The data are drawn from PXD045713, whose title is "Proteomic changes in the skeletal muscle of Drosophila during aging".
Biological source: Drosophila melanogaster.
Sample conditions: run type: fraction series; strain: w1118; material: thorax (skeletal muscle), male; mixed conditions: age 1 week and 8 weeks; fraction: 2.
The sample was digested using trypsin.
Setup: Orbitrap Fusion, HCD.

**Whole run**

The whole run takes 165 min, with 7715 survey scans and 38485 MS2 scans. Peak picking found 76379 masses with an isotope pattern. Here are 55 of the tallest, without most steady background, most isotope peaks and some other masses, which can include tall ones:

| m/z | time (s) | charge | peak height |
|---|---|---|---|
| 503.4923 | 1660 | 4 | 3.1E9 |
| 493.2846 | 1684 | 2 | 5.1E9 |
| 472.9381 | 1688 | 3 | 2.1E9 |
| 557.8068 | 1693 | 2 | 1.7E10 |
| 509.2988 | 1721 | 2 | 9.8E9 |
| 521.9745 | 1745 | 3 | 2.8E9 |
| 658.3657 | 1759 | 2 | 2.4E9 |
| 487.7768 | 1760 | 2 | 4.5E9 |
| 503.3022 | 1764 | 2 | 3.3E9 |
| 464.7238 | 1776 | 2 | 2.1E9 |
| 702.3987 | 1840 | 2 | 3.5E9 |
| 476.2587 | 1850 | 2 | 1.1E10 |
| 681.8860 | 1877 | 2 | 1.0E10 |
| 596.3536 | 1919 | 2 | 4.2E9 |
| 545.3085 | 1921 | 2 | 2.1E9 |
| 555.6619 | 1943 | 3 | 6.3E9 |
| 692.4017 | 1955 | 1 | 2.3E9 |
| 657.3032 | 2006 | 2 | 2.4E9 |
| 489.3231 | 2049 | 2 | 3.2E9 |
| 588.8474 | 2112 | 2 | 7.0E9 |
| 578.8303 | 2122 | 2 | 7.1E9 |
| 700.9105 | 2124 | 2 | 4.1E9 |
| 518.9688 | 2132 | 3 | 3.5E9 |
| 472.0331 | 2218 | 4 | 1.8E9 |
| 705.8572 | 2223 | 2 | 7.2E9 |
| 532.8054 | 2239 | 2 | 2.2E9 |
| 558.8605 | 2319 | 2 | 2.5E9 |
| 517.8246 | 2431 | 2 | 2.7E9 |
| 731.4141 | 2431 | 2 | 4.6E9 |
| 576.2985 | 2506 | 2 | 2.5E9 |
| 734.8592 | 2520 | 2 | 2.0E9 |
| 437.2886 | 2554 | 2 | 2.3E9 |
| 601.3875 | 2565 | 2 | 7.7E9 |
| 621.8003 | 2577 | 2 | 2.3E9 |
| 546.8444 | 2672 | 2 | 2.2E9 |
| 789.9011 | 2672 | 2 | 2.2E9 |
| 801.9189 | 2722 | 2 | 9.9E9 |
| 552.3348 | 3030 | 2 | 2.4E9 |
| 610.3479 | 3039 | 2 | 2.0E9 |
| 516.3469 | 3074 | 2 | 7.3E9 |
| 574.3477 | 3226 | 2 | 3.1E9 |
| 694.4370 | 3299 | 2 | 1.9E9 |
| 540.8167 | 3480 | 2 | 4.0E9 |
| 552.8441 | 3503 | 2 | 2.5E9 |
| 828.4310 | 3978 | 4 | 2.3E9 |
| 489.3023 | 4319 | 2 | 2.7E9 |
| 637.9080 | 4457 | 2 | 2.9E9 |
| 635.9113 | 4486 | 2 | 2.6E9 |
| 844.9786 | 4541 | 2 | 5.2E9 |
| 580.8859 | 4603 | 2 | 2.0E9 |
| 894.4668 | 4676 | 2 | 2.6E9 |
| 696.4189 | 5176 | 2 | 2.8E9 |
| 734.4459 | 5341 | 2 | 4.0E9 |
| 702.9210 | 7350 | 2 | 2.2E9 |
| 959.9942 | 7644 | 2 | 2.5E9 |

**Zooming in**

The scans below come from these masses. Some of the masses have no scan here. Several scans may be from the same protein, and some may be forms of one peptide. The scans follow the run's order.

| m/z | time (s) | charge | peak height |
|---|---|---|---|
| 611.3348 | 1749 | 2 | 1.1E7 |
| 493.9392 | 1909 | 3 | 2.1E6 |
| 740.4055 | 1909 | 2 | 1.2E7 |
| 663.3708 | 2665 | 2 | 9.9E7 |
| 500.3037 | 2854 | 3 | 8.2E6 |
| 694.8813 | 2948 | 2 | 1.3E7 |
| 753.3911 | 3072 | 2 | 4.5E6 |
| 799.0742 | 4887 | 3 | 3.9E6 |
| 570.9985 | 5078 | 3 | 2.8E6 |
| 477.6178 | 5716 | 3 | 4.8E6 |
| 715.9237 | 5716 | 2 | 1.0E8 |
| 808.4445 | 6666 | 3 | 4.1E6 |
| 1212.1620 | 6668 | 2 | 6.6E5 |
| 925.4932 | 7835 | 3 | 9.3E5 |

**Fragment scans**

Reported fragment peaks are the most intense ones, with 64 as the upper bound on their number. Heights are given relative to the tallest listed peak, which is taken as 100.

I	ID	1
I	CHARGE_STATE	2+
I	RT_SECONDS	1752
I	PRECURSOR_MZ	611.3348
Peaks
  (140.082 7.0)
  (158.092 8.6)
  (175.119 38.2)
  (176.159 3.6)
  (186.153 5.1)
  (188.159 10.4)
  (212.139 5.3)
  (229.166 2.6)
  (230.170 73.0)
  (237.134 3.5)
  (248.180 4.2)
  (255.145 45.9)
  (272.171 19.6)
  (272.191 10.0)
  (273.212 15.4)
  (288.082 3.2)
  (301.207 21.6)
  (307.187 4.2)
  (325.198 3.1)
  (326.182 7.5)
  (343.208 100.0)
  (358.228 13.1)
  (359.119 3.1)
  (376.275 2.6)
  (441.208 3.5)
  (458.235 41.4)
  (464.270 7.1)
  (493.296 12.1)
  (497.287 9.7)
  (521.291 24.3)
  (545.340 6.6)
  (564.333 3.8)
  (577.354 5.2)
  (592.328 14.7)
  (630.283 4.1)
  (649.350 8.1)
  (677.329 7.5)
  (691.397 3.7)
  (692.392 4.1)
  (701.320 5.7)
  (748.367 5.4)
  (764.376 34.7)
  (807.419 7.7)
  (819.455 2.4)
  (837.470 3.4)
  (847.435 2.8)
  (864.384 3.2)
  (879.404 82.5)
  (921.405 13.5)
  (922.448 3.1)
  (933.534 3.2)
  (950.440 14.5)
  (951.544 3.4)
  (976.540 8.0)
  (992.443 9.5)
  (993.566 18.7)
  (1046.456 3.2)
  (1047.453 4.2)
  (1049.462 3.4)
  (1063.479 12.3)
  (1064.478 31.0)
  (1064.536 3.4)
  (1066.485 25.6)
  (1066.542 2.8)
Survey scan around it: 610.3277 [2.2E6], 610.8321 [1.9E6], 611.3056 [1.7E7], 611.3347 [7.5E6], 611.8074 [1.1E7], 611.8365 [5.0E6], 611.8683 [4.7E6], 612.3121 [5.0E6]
Assignments: 175.12 is y1, 545.34 is y5, 677.33 is b5, 748.37 is b6, 847.44 is b7, 158.09 is y1-NH3, 230.17 is whole tag
Best hit: (tmt)-SASSDAVTVR, 55%
From: Protein quick-to-court (qtc, Q9VMU5), if the peptide is right

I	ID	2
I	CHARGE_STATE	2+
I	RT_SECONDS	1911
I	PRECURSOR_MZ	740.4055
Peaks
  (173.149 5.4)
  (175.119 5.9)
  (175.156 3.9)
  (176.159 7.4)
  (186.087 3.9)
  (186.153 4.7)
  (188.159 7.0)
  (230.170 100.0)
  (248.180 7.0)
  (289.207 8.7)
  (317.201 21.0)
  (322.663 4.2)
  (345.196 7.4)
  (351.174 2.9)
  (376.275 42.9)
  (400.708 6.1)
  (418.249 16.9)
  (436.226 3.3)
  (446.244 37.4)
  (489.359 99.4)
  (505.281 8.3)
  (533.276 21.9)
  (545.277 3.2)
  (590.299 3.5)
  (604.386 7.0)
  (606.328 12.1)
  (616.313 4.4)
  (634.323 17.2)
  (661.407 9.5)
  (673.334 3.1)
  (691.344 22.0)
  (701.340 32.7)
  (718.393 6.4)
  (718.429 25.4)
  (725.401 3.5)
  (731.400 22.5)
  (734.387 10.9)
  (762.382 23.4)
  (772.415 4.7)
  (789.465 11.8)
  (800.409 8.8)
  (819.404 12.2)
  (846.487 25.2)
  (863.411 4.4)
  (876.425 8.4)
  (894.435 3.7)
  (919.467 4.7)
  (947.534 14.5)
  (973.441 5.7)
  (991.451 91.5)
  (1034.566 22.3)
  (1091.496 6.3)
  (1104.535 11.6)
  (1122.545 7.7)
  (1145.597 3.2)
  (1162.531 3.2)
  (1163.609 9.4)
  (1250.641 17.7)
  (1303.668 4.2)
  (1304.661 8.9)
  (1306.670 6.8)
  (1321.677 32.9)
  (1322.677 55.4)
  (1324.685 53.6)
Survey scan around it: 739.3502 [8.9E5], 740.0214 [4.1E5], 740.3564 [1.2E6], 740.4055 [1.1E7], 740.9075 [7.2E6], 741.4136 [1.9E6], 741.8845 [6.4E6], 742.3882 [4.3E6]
Assignments: 376.28 is y1, 489.36 is y2, 604.39 is y3, 661.41 is y4, 718.43 is y5, 789.47 is y6, 846.49 is y7, 947.53 is y8, 1034.57 is y9, 1163.61 is y10, 317.20 is b1, 446.24 is b2, 533.28 is b3, 634.32 is b4, 691.34 is b5, 762.38 is b6, 819.40 is b7, 876.43 is b8, 991.45 is b9, 1104.54 is b10, 1145.60 is y10-H2O, 616.31 is b4-H2O, 673.33 is b5-H2O, 973.44 is b9-H2O, 289.21 is a1, 418.25 is a2, 505.28 is a3, 606.33 is a4, 734.39 is a6, 731.40 is parent-H2O++, 186.09 is GAG internal, 230.17 is whole tag
Best hit: (tmt)-SESTGAGGDLK(tmt), 99%
From: Transcription initiation factor TFIID subunit 9 (Taf9, Q27272)

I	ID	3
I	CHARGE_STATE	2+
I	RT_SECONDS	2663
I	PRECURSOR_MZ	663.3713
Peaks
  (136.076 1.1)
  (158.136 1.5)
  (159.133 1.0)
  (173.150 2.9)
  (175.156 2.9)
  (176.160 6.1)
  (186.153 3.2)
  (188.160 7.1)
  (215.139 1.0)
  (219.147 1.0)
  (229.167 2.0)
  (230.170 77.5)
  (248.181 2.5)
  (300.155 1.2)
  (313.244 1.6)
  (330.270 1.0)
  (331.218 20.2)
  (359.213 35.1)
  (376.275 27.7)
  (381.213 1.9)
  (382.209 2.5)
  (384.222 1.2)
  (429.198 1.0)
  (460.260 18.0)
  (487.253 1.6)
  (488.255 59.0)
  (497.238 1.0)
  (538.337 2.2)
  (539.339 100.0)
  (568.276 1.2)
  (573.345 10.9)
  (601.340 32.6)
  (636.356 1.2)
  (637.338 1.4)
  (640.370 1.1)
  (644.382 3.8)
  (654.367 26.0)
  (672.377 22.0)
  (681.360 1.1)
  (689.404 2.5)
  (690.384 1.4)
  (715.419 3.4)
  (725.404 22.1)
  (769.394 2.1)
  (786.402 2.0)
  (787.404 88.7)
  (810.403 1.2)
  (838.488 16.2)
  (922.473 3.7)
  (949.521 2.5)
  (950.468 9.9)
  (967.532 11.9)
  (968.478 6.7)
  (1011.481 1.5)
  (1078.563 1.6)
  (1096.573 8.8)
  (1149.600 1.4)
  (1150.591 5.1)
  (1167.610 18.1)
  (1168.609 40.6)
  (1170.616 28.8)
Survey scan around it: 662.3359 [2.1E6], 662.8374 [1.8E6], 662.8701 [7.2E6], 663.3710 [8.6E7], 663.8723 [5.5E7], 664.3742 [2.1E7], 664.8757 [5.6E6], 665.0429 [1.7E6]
Assignments: 376.28 is y1, 539.34 is y2, 654.37 is y3, 725.40 is y4, 838.49 is y5, 967.53 is y6, 359.21 is b1, 488.26 is b2, 601.34 is b3, 672.38 is b4, 787.40 is b5, 950.47 is b6, 636.36 is y3-H2O, 637.34 is y3-NH3, 949.52 is y6-H2O, 769.39 is b5-H2O, 331.22 is a1, 460.26 is a2, 573.35 is a3, 644.38 is a4, 922.47 is a6, 300.16 is LAD internal, 429.20 is ELAD internal, 136.08 is imm Y, 230.17 is whole tag
Best hit: (tmt)-EELADYK(tmt), 99%
From: Mitochondrial proton/calcium exchanger protein (Letm1, P91927)

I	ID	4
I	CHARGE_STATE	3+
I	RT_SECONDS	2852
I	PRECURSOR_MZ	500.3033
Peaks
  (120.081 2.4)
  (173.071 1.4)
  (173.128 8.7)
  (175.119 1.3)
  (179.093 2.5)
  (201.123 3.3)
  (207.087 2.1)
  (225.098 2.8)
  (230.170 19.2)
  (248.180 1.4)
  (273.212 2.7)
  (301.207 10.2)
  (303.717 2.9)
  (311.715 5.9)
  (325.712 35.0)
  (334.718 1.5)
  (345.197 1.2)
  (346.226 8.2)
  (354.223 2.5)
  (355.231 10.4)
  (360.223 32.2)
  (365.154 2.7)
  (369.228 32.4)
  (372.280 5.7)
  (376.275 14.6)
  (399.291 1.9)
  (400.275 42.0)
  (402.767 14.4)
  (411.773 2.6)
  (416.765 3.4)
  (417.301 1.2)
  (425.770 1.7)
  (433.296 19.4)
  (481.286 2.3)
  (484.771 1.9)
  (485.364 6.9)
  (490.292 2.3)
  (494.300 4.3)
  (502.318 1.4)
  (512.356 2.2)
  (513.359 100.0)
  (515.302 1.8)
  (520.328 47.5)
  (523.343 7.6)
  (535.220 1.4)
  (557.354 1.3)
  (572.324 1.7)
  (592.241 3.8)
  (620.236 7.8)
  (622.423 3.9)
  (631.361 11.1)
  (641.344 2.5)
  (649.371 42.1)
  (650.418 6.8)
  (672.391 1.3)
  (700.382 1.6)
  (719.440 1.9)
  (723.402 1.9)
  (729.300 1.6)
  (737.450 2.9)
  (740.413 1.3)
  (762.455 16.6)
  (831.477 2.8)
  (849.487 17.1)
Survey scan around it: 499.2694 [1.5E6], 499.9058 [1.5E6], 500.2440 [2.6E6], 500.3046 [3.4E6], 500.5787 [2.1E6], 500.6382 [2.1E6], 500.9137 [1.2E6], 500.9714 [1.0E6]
Assignments: 376.28 is y1, 433.30 is y2, 520.33 is y3, 649.37 is y4, 762.46 is y5, 849.49 is y6, 301.21 is b1, 400.28 is b2, 513.36 is b3, 650.42 is b4, 325.71 is b4++, 737.45 is b5, 369.23 is b5++, 425.77 is b6++, 490.29 is b7++, 502.32 is y3-H2O, 631.36 is y4-H2O, 831.48 is y6-H2O, 484.77 is y7-H2O++, 719.44 is b5-H2O, 360.22 is b5-H2O++, 416.77 is b6-H2O++, 481.29 is b7-H2O++, 273.21 is a1, 372.28 is a2, 485.36 is a3, 622.42 is a4, 494.30 is parent-H2O+++, 173.13 is SL-CO internal, 201.12 is SL internal, 207.09 is HS-H2O internal, 225.10 is HS internal, 230.17 is whole tag
Best hit: (tmt)-AVLHSLESGK(tmt), 99%
From: Tyrosine aminotransferase (Tat, Q9VY42)

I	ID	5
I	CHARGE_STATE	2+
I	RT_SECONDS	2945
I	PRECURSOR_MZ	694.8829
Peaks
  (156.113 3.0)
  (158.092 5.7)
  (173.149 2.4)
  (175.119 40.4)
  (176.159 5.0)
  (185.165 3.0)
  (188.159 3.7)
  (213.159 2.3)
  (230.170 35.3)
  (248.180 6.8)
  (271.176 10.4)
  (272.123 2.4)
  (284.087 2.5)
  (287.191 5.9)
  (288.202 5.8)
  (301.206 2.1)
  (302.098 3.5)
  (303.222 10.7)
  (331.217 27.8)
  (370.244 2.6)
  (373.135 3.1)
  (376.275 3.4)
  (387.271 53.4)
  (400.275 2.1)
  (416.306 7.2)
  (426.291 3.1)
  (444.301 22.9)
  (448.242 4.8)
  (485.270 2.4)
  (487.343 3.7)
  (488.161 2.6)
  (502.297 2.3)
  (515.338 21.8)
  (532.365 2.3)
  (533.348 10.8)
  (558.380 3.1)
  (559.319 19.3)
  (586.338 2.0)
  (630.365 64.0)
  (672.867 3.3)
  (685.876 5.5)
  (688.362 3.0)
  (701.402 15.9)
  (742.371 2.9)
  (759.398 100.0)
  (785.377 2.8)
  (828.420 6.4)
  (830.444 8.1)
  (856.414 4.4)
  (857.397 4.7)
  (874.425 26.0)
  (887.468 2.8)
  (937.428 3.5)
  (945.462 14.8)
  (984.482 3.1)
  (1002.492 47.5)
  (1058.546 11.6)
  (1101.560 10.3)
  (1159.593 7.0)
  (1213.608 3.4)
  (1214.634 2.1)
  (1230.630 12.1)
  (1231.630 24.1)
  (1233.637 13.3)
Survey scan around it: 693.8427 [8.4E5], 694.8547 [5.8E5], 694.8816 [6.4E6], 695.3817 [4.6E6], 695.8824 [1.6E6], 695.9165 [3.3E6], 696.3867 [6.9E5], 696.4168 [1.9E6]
Assignments: 175.12 is y1, 288.20 is y2, 387.27 is y3, 502.30 is y4, 559.32 is y5, 688.36 is y6, 759.40 is y7, 874.43 is y8, 945.46 is y9, 1058.55 is y10, 331.22 is b1, 444.30 is b2, 515.34 is b3, 630.37 is b4, 701.40 is b5, 830.44 is b6, 887.47 is b7, 1002.49 is b8, 1101.56 is b9, 1214.63 is b10, 158.09 is y1-NH3, 271.18 is y2-NH3, 370.24 is y3-NH3, 485.27 is y4-NH3, 742.37 is y7-NH3, 856.41 is y8-H2O, 857.40 is y8-NH3, 426.29 is b2-H2O, 984.48 is b8-H2O, 303.22 is a1, 416.31 is a2, 487.34 is a3, 685.88 is parent-H2O++, 185.17 is VL-CO internal, 213.16 is VL internal, 272.12 is GDV internal, 284.09 is EGD-H2O internal, 302.10 is EGD internal, 373.14 is DAEG internal, 230.17 is whole tag
Best hit: (tmt)-TLADAEGDVLR, 99%
From: Probable methylmalonate-semialdehyde/malonate-semialdehyde dehydrogenase [acylating], mitochondrial (CG17896, Q7KW39)

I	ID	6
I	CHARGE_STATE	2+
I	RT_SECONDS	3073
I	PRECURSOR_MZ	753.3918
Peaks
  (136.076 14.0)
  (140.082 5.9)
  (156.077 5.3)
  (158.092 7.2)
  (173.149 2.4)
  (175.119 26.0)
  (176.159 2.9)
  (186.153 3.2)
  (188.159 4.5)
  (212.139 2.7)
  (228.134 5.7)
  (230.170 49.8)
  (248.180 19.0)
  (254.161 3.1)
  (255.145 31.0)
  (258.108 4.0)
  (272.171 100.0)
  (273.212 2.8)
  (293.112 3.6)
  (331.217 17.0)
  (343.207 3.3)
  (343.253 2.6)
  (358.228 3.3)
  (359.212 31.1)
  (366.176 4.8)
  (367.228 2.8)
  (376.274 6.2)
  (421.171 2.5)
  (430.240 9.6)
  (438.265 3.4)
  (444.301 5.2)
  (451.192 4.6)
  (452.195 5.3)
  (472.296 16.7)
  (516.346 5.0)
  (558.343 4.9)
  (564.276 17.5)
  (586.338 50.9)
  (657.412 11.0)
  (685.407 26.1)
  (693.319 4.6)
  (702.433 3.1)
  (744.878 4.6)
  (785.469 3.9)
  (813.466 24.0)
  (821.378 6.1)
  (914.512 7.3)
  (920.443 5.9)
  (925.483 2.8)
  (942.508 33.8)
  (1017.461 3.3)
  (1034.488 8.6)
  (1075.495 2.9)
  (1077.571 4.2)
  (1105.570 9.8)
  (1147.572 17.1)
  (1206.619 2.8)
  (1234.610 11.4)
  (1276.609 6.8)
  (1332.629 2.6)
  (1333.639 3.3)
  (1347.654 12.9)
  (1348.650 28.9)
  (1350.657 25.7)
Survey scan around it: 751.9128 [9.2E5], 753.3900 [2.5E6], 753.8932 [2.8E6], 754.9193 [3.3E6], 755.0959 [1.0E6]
Assignments: 175.12 is y1, 272.17 is y2, 564.28 is y4, 693.32 is y5, 821.38 is y6, 920.44 is y7, 1034.49 is y8, 1147.57 is y9, 359.21 is b1, 472.30 is b2, 586.34 is b3, 685.41 is b4, 813.47 is b5, 942.51 is b6, 1105.57 is b7, 1234.61 is b8, 158.09 is y1-NH3, 254.16 is y2-H2O, 255.15 is y2-NH3, 1017.46 is y8-NH3, 925.48 is b6-NH3, 331.22 is a1, 444.30 is a2, 558.34 is a3, 657.41 is a4, 785.47 is a5, 914.51 is a6, 1077.57 is a7, 1206.62 is a8, 744.88 is parent-NH3++, 228.13 is LN internal, 258.11 is QE internal, 293.11 is EY internal, 421.17 is QEY internal, 136.08 is imm Y, 230.17 is whole tag
Best hit: (tmt)-ELNVQEYEPR, 99%
From: Transcription initiation factor TFIID subunit 9 (Taf9, Q27272)

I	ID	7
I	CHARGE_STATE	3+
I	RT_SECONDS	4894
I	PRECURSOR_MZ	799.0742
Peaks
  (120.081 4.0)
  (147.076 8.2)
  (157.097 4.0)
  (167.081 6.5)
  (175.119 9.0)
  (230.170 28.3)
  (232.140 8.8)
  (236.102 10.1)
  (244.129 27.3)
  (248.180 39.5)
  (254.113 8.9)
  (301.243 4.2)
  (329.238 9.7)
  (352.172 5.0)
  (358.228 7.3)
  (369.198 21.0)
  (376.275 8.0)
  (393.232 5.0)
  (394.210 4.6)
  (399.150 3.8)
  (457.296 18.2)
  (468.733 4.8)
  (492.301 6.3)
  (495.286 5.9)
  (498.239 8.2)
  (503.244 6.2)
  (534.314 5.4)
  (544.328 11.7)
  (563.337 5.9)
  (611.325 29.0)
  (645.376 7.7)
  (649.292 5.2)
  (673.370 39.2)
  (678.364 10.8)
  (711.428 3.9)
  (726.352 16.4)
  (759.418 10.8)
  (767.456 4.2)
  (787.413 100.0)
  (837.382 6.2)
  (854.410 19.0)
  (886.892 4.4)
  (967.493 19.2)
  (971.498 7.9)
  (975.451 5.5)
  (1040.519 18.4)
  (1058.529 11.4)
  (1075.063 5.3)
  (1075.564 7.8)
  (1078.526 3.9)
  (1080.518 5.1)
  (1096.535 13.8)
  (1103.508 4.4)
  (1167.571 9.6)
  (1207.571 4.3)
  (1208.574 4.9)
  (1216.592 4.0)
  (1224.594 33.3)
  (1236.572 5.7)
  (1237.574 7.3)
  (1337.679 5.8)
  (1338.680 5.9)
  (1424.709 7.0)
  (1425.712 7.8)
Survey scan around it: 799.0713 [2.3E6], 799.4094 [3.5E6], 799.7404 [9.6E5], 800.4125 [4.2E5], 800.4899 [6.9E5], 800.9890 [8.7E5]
Assignments: 175.12 is y1, 232.14 is y2, 369.20 is y3, 498.24 is y4, 611.33 is y5, 726.35 is y6, 854.41 is y7, 967.49 is y8, 1096.54 is y9, 1167.57 is y10, 1224.59 is y11, 1337.68 is y12, 1424.71 is y13, 329.24 is b1, 457.30 is b2, 544.33 is b3, 673.37 is b4, 787.41 is b5, 971.50 is b7, 1058.53 is b8, 352.17 is y3-NH3, 837.38 is y7-NH3, 1078.53 is y9-H2O, 1207.57 is y11-NH3, 1040.52 is b8-H2O, 301.24 is a1, 645.38 is a4, 759.42 is a5, 230.17 is whole tag, 1208.57 is y11-NH3 iso1, 1338.68 is y12 iso1, 1425.71 is y13 iso1
Best hit: (tmt)-VQSENPSSLGAELQDLEHGR, 99%
From: Solute carrier organic anion transporter family member (Oatp58Dc, Q9W269)

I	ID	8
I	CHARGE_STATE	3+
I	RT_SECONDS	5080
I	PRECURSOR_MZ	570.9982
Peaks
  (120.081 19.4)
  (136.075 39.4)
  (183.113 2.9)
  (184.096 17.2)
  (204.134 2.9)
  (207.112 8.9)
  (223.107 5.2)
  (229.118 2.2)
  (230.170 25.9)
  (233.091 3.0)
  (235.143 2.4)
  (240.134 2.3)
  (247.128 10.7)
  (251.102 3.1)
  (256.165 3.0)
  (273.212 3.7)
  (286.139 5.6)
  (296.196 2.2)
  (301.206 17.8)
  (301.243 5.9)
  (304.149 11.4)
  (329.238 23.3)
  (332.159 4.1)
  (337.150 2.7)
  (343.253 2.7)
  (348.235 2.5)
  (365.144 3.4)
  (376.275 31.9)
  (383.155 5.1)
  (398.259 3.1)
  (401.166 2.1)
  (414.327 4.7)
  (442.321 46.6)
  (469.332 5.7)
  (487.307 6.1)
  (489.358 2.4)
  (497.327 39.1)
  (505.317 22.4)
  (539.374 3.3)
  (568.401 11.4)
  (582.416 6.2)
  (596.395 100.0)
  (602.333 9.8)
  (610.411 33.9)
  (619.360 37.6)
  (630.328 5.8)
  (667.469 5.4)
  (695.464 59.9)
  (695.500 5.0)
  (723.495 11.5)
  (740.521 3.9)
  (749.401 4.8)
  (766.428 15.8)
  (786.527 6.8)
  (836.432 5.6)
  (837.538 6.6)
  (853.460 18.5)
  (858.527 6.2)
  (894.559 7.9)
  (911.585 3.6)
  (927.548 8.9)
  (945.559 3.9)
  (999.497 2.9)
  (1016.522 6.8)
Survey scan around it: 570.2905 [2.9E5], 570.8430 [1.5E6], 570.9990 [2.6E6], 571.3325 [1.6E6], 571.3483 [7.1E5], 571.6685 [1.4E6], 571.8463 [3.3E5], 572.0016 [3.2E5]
Assignments: 376.28 is y1, 505.32 is y2, 619.36 is y3, 766.43 is y4, 853.46 is y5, 1016.52 is y6, 301.21 is b1, 398.26 is b2, 497.33 is b3, 596.40 is b4, 695.46 is b5, 858.53 is b6, 945.56 is b7, 487.31 is y2-H2O, 602.33 is y3-NH3, 749.40 is y4-NH3, 836.43 is y5-NH3, 999.50 is y6-NH3, 927.55 is b7-H2O, 273.21 is a1, 469.33 is a3, 568.40 is a4, 667.47 is a5, 223.11 is YS-CO internal, 233.09 is YS-H2O internal, 251.10 is YS internal, 296.20 is PVV internal, 120.08 is imm F, 136.08 is imm Y, 230.17 is whole tag
Best hit: (tmt)-APVVVYSFNEK(tmt), 99%
From: Fatty acid synthase (FASN3, Q7PLB8)

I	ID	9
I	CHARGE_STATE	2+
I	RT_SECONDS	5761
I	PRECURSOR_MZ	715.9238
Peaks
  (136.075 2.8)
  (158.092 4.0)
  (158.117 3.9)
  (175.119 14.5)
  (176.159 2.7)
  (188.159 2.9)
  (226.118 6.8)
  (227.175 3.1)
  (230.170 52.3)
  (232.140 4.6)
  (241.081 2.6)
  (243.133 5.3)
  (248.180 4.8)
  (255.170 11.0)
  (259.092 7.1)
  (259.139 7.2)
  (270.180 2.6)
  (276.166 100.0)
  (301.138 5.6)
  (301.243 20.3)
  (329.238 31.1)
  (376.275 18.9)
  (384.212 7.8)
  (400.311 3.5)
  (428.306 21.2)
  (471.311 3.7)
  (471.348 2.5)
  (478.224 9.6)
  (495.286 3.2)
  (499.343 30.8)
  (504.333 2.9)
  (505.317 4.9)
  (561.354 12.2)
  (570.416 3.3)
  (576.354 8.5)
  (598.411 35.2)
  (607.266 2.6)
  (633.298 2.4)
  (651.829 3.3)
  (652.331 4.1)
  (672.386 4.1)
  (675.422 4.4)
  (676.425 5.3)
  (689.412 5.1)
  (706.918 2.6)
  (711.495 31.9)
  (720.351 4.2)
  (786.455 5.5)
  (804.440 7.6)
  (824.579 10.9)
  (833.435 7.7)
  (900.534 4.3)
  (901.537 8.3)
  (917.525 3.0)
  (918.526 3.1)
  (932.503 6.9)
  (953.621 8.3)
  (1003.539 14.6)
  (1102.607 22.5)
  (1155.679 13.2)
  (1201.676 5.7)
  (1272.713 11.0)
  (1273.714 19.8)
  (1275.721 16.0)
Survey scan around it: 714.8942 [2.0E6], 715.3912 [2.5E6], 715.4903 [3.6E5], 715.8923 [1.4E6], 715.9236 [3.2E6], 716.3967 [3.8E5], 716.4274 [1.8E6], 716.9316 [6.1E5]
Assignments: 175.12 is y1, 276.17 is y2, 478.22 is y4, 607.27 is y5, 720.35 is y6, 833.44 is y7, 932.50 is y8, 1003.54 is y9, 1102.61 is y10, 329.24 is b1, 428.31 is b2, 499.34 is b3, 598.41 is b4, 711.50 is b5, 824.58 is b6, 953.62 is b7, 1155.68 is b9, 158.09 is y1-NH3, 259.14 is y2-NH3, 301.24 is a1, 400.31 is a2, 471.35 is a3, 570.42 is a4, 706.92 is parent-H2O++, 227.18 is LL internal, 243.13 is LE internal, 270.18 is VAV internal, 230.17 is whole tag
Best hit: (tmt)-VVAVLLESDTR, 99%
From: Ankyrin 2, isoform U (Ank2, M9MRX4)

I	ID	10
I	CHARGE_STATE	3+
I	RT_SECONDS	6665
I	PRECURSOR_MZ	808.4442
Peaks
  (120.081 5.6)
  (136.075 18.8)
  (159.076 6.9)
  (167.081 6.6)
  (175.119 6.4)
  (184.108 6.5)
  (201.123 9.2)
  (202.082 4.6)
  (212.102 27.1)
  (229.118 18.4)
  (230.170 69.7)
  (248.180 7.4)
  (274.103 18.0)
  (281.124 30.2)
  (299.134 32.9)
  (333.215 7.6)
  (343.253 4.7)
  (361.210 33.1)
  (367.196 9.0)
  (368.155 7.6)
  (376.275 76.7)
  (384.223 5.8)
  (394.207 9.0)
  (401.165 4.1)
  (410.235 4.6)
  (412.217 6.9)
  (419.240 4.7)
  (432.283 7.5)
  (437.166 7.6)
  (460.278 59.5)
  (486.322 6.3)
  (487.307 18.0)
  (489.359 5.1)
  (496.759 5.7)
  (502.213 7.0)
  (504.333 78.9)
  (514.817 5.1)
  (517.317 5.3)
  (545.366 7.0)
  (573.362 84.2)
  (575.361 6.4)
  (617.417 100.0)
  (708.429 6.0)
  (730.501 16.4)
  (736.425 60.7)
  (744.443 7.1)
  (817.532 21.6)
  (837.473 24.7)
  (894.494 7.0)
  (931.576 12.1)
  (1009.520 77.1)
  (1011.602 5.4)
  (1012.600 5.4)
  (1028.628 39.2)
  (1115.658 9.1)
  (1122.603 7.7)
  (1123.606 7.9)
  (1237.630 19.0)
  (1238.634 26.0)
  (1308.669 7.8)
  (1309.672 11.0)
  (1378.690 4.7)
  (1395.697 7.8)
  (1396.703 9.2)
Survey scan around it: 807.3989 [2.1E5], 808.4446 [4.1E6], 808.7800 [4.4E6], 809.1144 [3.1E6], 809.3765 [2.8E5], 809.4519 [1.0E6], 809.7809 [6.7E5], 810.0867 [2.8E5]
Assignments: 376.28 is y1, 504.33 is y2, 617.42 is y3, 730.50 is y4, 817.53 is y5, 931.58 is y6, 1028.63 is y7, 514.82 is y7++, 1115.66 is y8, 361.21 is b1, 460.28 is b2, 573.36 is b3, 736.43 is b4, 837.47 is b5, 894.49 is b6, 1009.52 is b7, 1122.60 is b8, 1237.63 is b9, 1308.67 is b10, 1395.70 is b11, 486.32 is y2-H2O, 487.31 is y2-NH3, 1011.60 is y7-NH3, 333.22 is a1, 432.28 is a2, 545.37 is a3, 708.43 is a4, 159.08 is TG internal, 184.11 is PN-CO internal, 201.12 is SI internal, 202.08 is NS internal, 212.10 is PN internal, 229.12 is DI internal, 274.10 is TGD internal, 281.12 is SPN-H2O internal, 299.13 is SPN internal, 401.17 is GDID internal, 412.22 is PNSI internal, 437.17 is YTGD internal, 136.08 is imm Y, 230.17 is whole tag, 1012.60 is y7-NH3 iso1, 1123.61 is b8 iso1, 1238.63 is b9 iso1, 1309.67 is b10 iso1, 1396.70 is b11 iso1
Best hit: (tmt)-MVIYTGDIDASPNSILQK(tmt), 99%
From: GDP-Man:Man(3)GlcNAc(2)-PP-Dol alpha-1,2-mannosyltransferase (Alg11, Q9VP06)

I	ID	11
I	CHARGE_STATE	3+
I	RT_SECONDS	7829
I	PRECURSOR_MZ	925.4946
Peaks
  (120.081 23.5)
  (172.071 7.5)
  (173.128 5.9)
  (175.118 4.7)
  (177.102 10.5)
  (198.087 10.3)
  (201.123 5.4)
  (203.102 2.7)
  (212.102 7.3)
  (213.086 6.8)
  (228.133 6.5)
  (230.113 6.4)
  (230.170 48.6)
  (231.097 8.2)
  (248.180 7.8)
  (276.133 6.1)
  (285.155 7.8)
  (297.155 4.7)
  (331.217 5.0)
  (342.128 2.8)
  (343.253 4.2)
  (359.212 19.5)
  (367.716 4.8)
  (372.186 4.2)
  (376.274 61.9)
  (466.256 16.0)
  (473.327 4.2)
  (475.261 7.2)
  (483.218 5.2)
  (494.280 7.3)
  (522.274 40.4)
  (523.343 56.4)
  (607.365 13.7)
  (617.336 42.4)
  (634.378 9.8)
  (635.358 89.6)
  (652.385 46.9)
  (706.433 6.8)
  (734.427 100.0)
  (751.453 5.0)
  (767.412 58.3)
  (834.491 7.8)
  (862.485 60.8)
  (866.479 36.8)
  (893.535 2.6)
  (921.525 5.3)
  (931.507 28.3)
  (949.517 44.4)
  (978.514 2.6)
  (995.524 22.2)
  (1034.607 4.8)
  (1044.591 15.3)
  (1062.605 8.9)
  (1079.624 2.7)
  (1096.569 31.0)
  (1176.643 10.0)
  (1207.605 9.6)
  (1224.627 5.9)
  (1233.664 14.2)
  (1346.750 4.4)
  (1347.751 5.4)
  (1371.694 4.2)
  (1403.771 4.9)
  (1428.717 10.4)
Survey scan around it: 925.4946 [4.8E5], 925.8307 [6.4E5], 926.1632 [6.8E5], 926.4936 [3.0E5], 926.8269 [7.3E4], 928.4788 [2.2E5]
Assignments: 376.27 is y1, 523.34 is y2, 652.39 is y3, 767.41 is y4, 866.48 is y5, 995.52 is y6, 1096.57 is y7, 1224.63 is y8, 1371.69 is y9, 1428.72 is y10, 359.21 is b1, 522.27 is b2, 635.36 is b3, 734.43 is b4, 862.49 is b5, 949.52 is b6, 1062.61 is b7, 1176.64 is b8, 1233.66 is b9, 1346.75 is b10, 1403.77 is b11, 634.38 is y3-H2O, 1207.61 is y8-NH3, 931.51 is b6-H2O, 1044.59 is b7-H2O, 331.22 is a1, 494.28 is a2, 607.37 is a3, 706.43 is a4, 834.49 is a5, 921.53 is a6, 1034.61 is a7, 172.07 is NG internal, 173.13 is SL-CO internal, 201.12 is SL internal, 203.10 is TE-CO internal, 212.10 is QT-H2O internal, 213.09 is TE-H2O internal, 228.13 is VQ internal, 230.11 is QT internal, 231.10 is TE internal, 276.13 is FQ internal, 285.16 is LNG internal, 372.19 is SLNG internal, 120.08 is imm F, 230.17 is whole tag, 1347.75 is b10 iso1
Best hit: (tmt)-EYLVQSLNGLGFQTEVDEFK(tmt), 99%
From: Glutaminyl-peptide cyclotransferase (QC, Q9VRQ9)

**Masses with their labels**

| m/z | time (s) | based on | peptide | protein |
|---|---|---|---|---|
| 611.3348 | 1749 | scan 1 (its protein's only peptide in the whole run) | (tmt)-SASSDAVTVR (uncertain) | qtc, if the peptide is right (rests on one peptide) |
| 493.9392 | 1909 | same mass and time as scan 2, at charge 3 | (tmt)-SESTGAGGDLK(tmt) | Taf9 |
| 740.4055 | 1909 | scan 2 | (tmt)-SESTGAGGDLK(tmt) | Taf9 |
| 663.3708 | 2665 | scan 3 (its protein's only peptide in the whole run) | (tmt)-EELADYK(tmt) | Letm1 (rests on one peptide) |
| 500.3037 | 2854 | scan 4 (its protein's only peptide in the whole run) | (tmt)-AVLHSLESGK(tmt) | Tat (rests on one peptide) |
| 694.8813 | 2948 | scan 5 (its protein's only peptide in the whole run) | (tmt)-TLADAEGDVLR | CG17896 (rests on one peptide) |
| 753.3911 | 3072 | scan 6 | (tmt)-ELNVQEYEPR | Taf9 |
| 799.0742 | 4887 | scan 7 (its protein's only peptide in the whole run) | (tmt)-VQSENPSSLGAELQDLEHGR | Oatp58Dc (rests on one peptide) |
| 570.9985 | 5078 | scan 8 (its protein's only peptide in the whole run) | (tmt)-APVVVYSFNEK(tmt) | FASN3 (rests on one peptide) |
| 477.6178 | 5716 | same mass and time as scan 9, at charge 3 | (tmt)-VVAVLLESDTR | Ank2 |
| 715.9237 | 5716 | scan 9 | (tmt)-VVAVLLESDTR | Ank2 |
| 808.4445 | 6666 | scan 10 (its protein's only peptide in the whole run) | (tmt)-MVIYTGDIDASPNSILQK(tmt) | Alg11 (rests on one peptide) |
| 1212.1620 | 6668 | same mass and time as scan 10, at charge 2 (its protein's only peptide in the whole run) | (tmt)-MVIYTGDIDASPNSILQK(tmt) | Alg11 (rests on one peptide) |
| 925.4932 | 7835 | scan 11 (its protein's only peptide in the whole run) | (tmt)-EYLVQSLNGLGFQTEVDEFK(tmt) | QC (rests on one peptide) |

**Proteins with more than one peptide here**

- Scans 2 and 6: 2 peptides of Transcription initiation factor TFIID subunit 9 (Taf9, Q27272). These scans cover residues 31-40 and 214-224 of its 278 residues.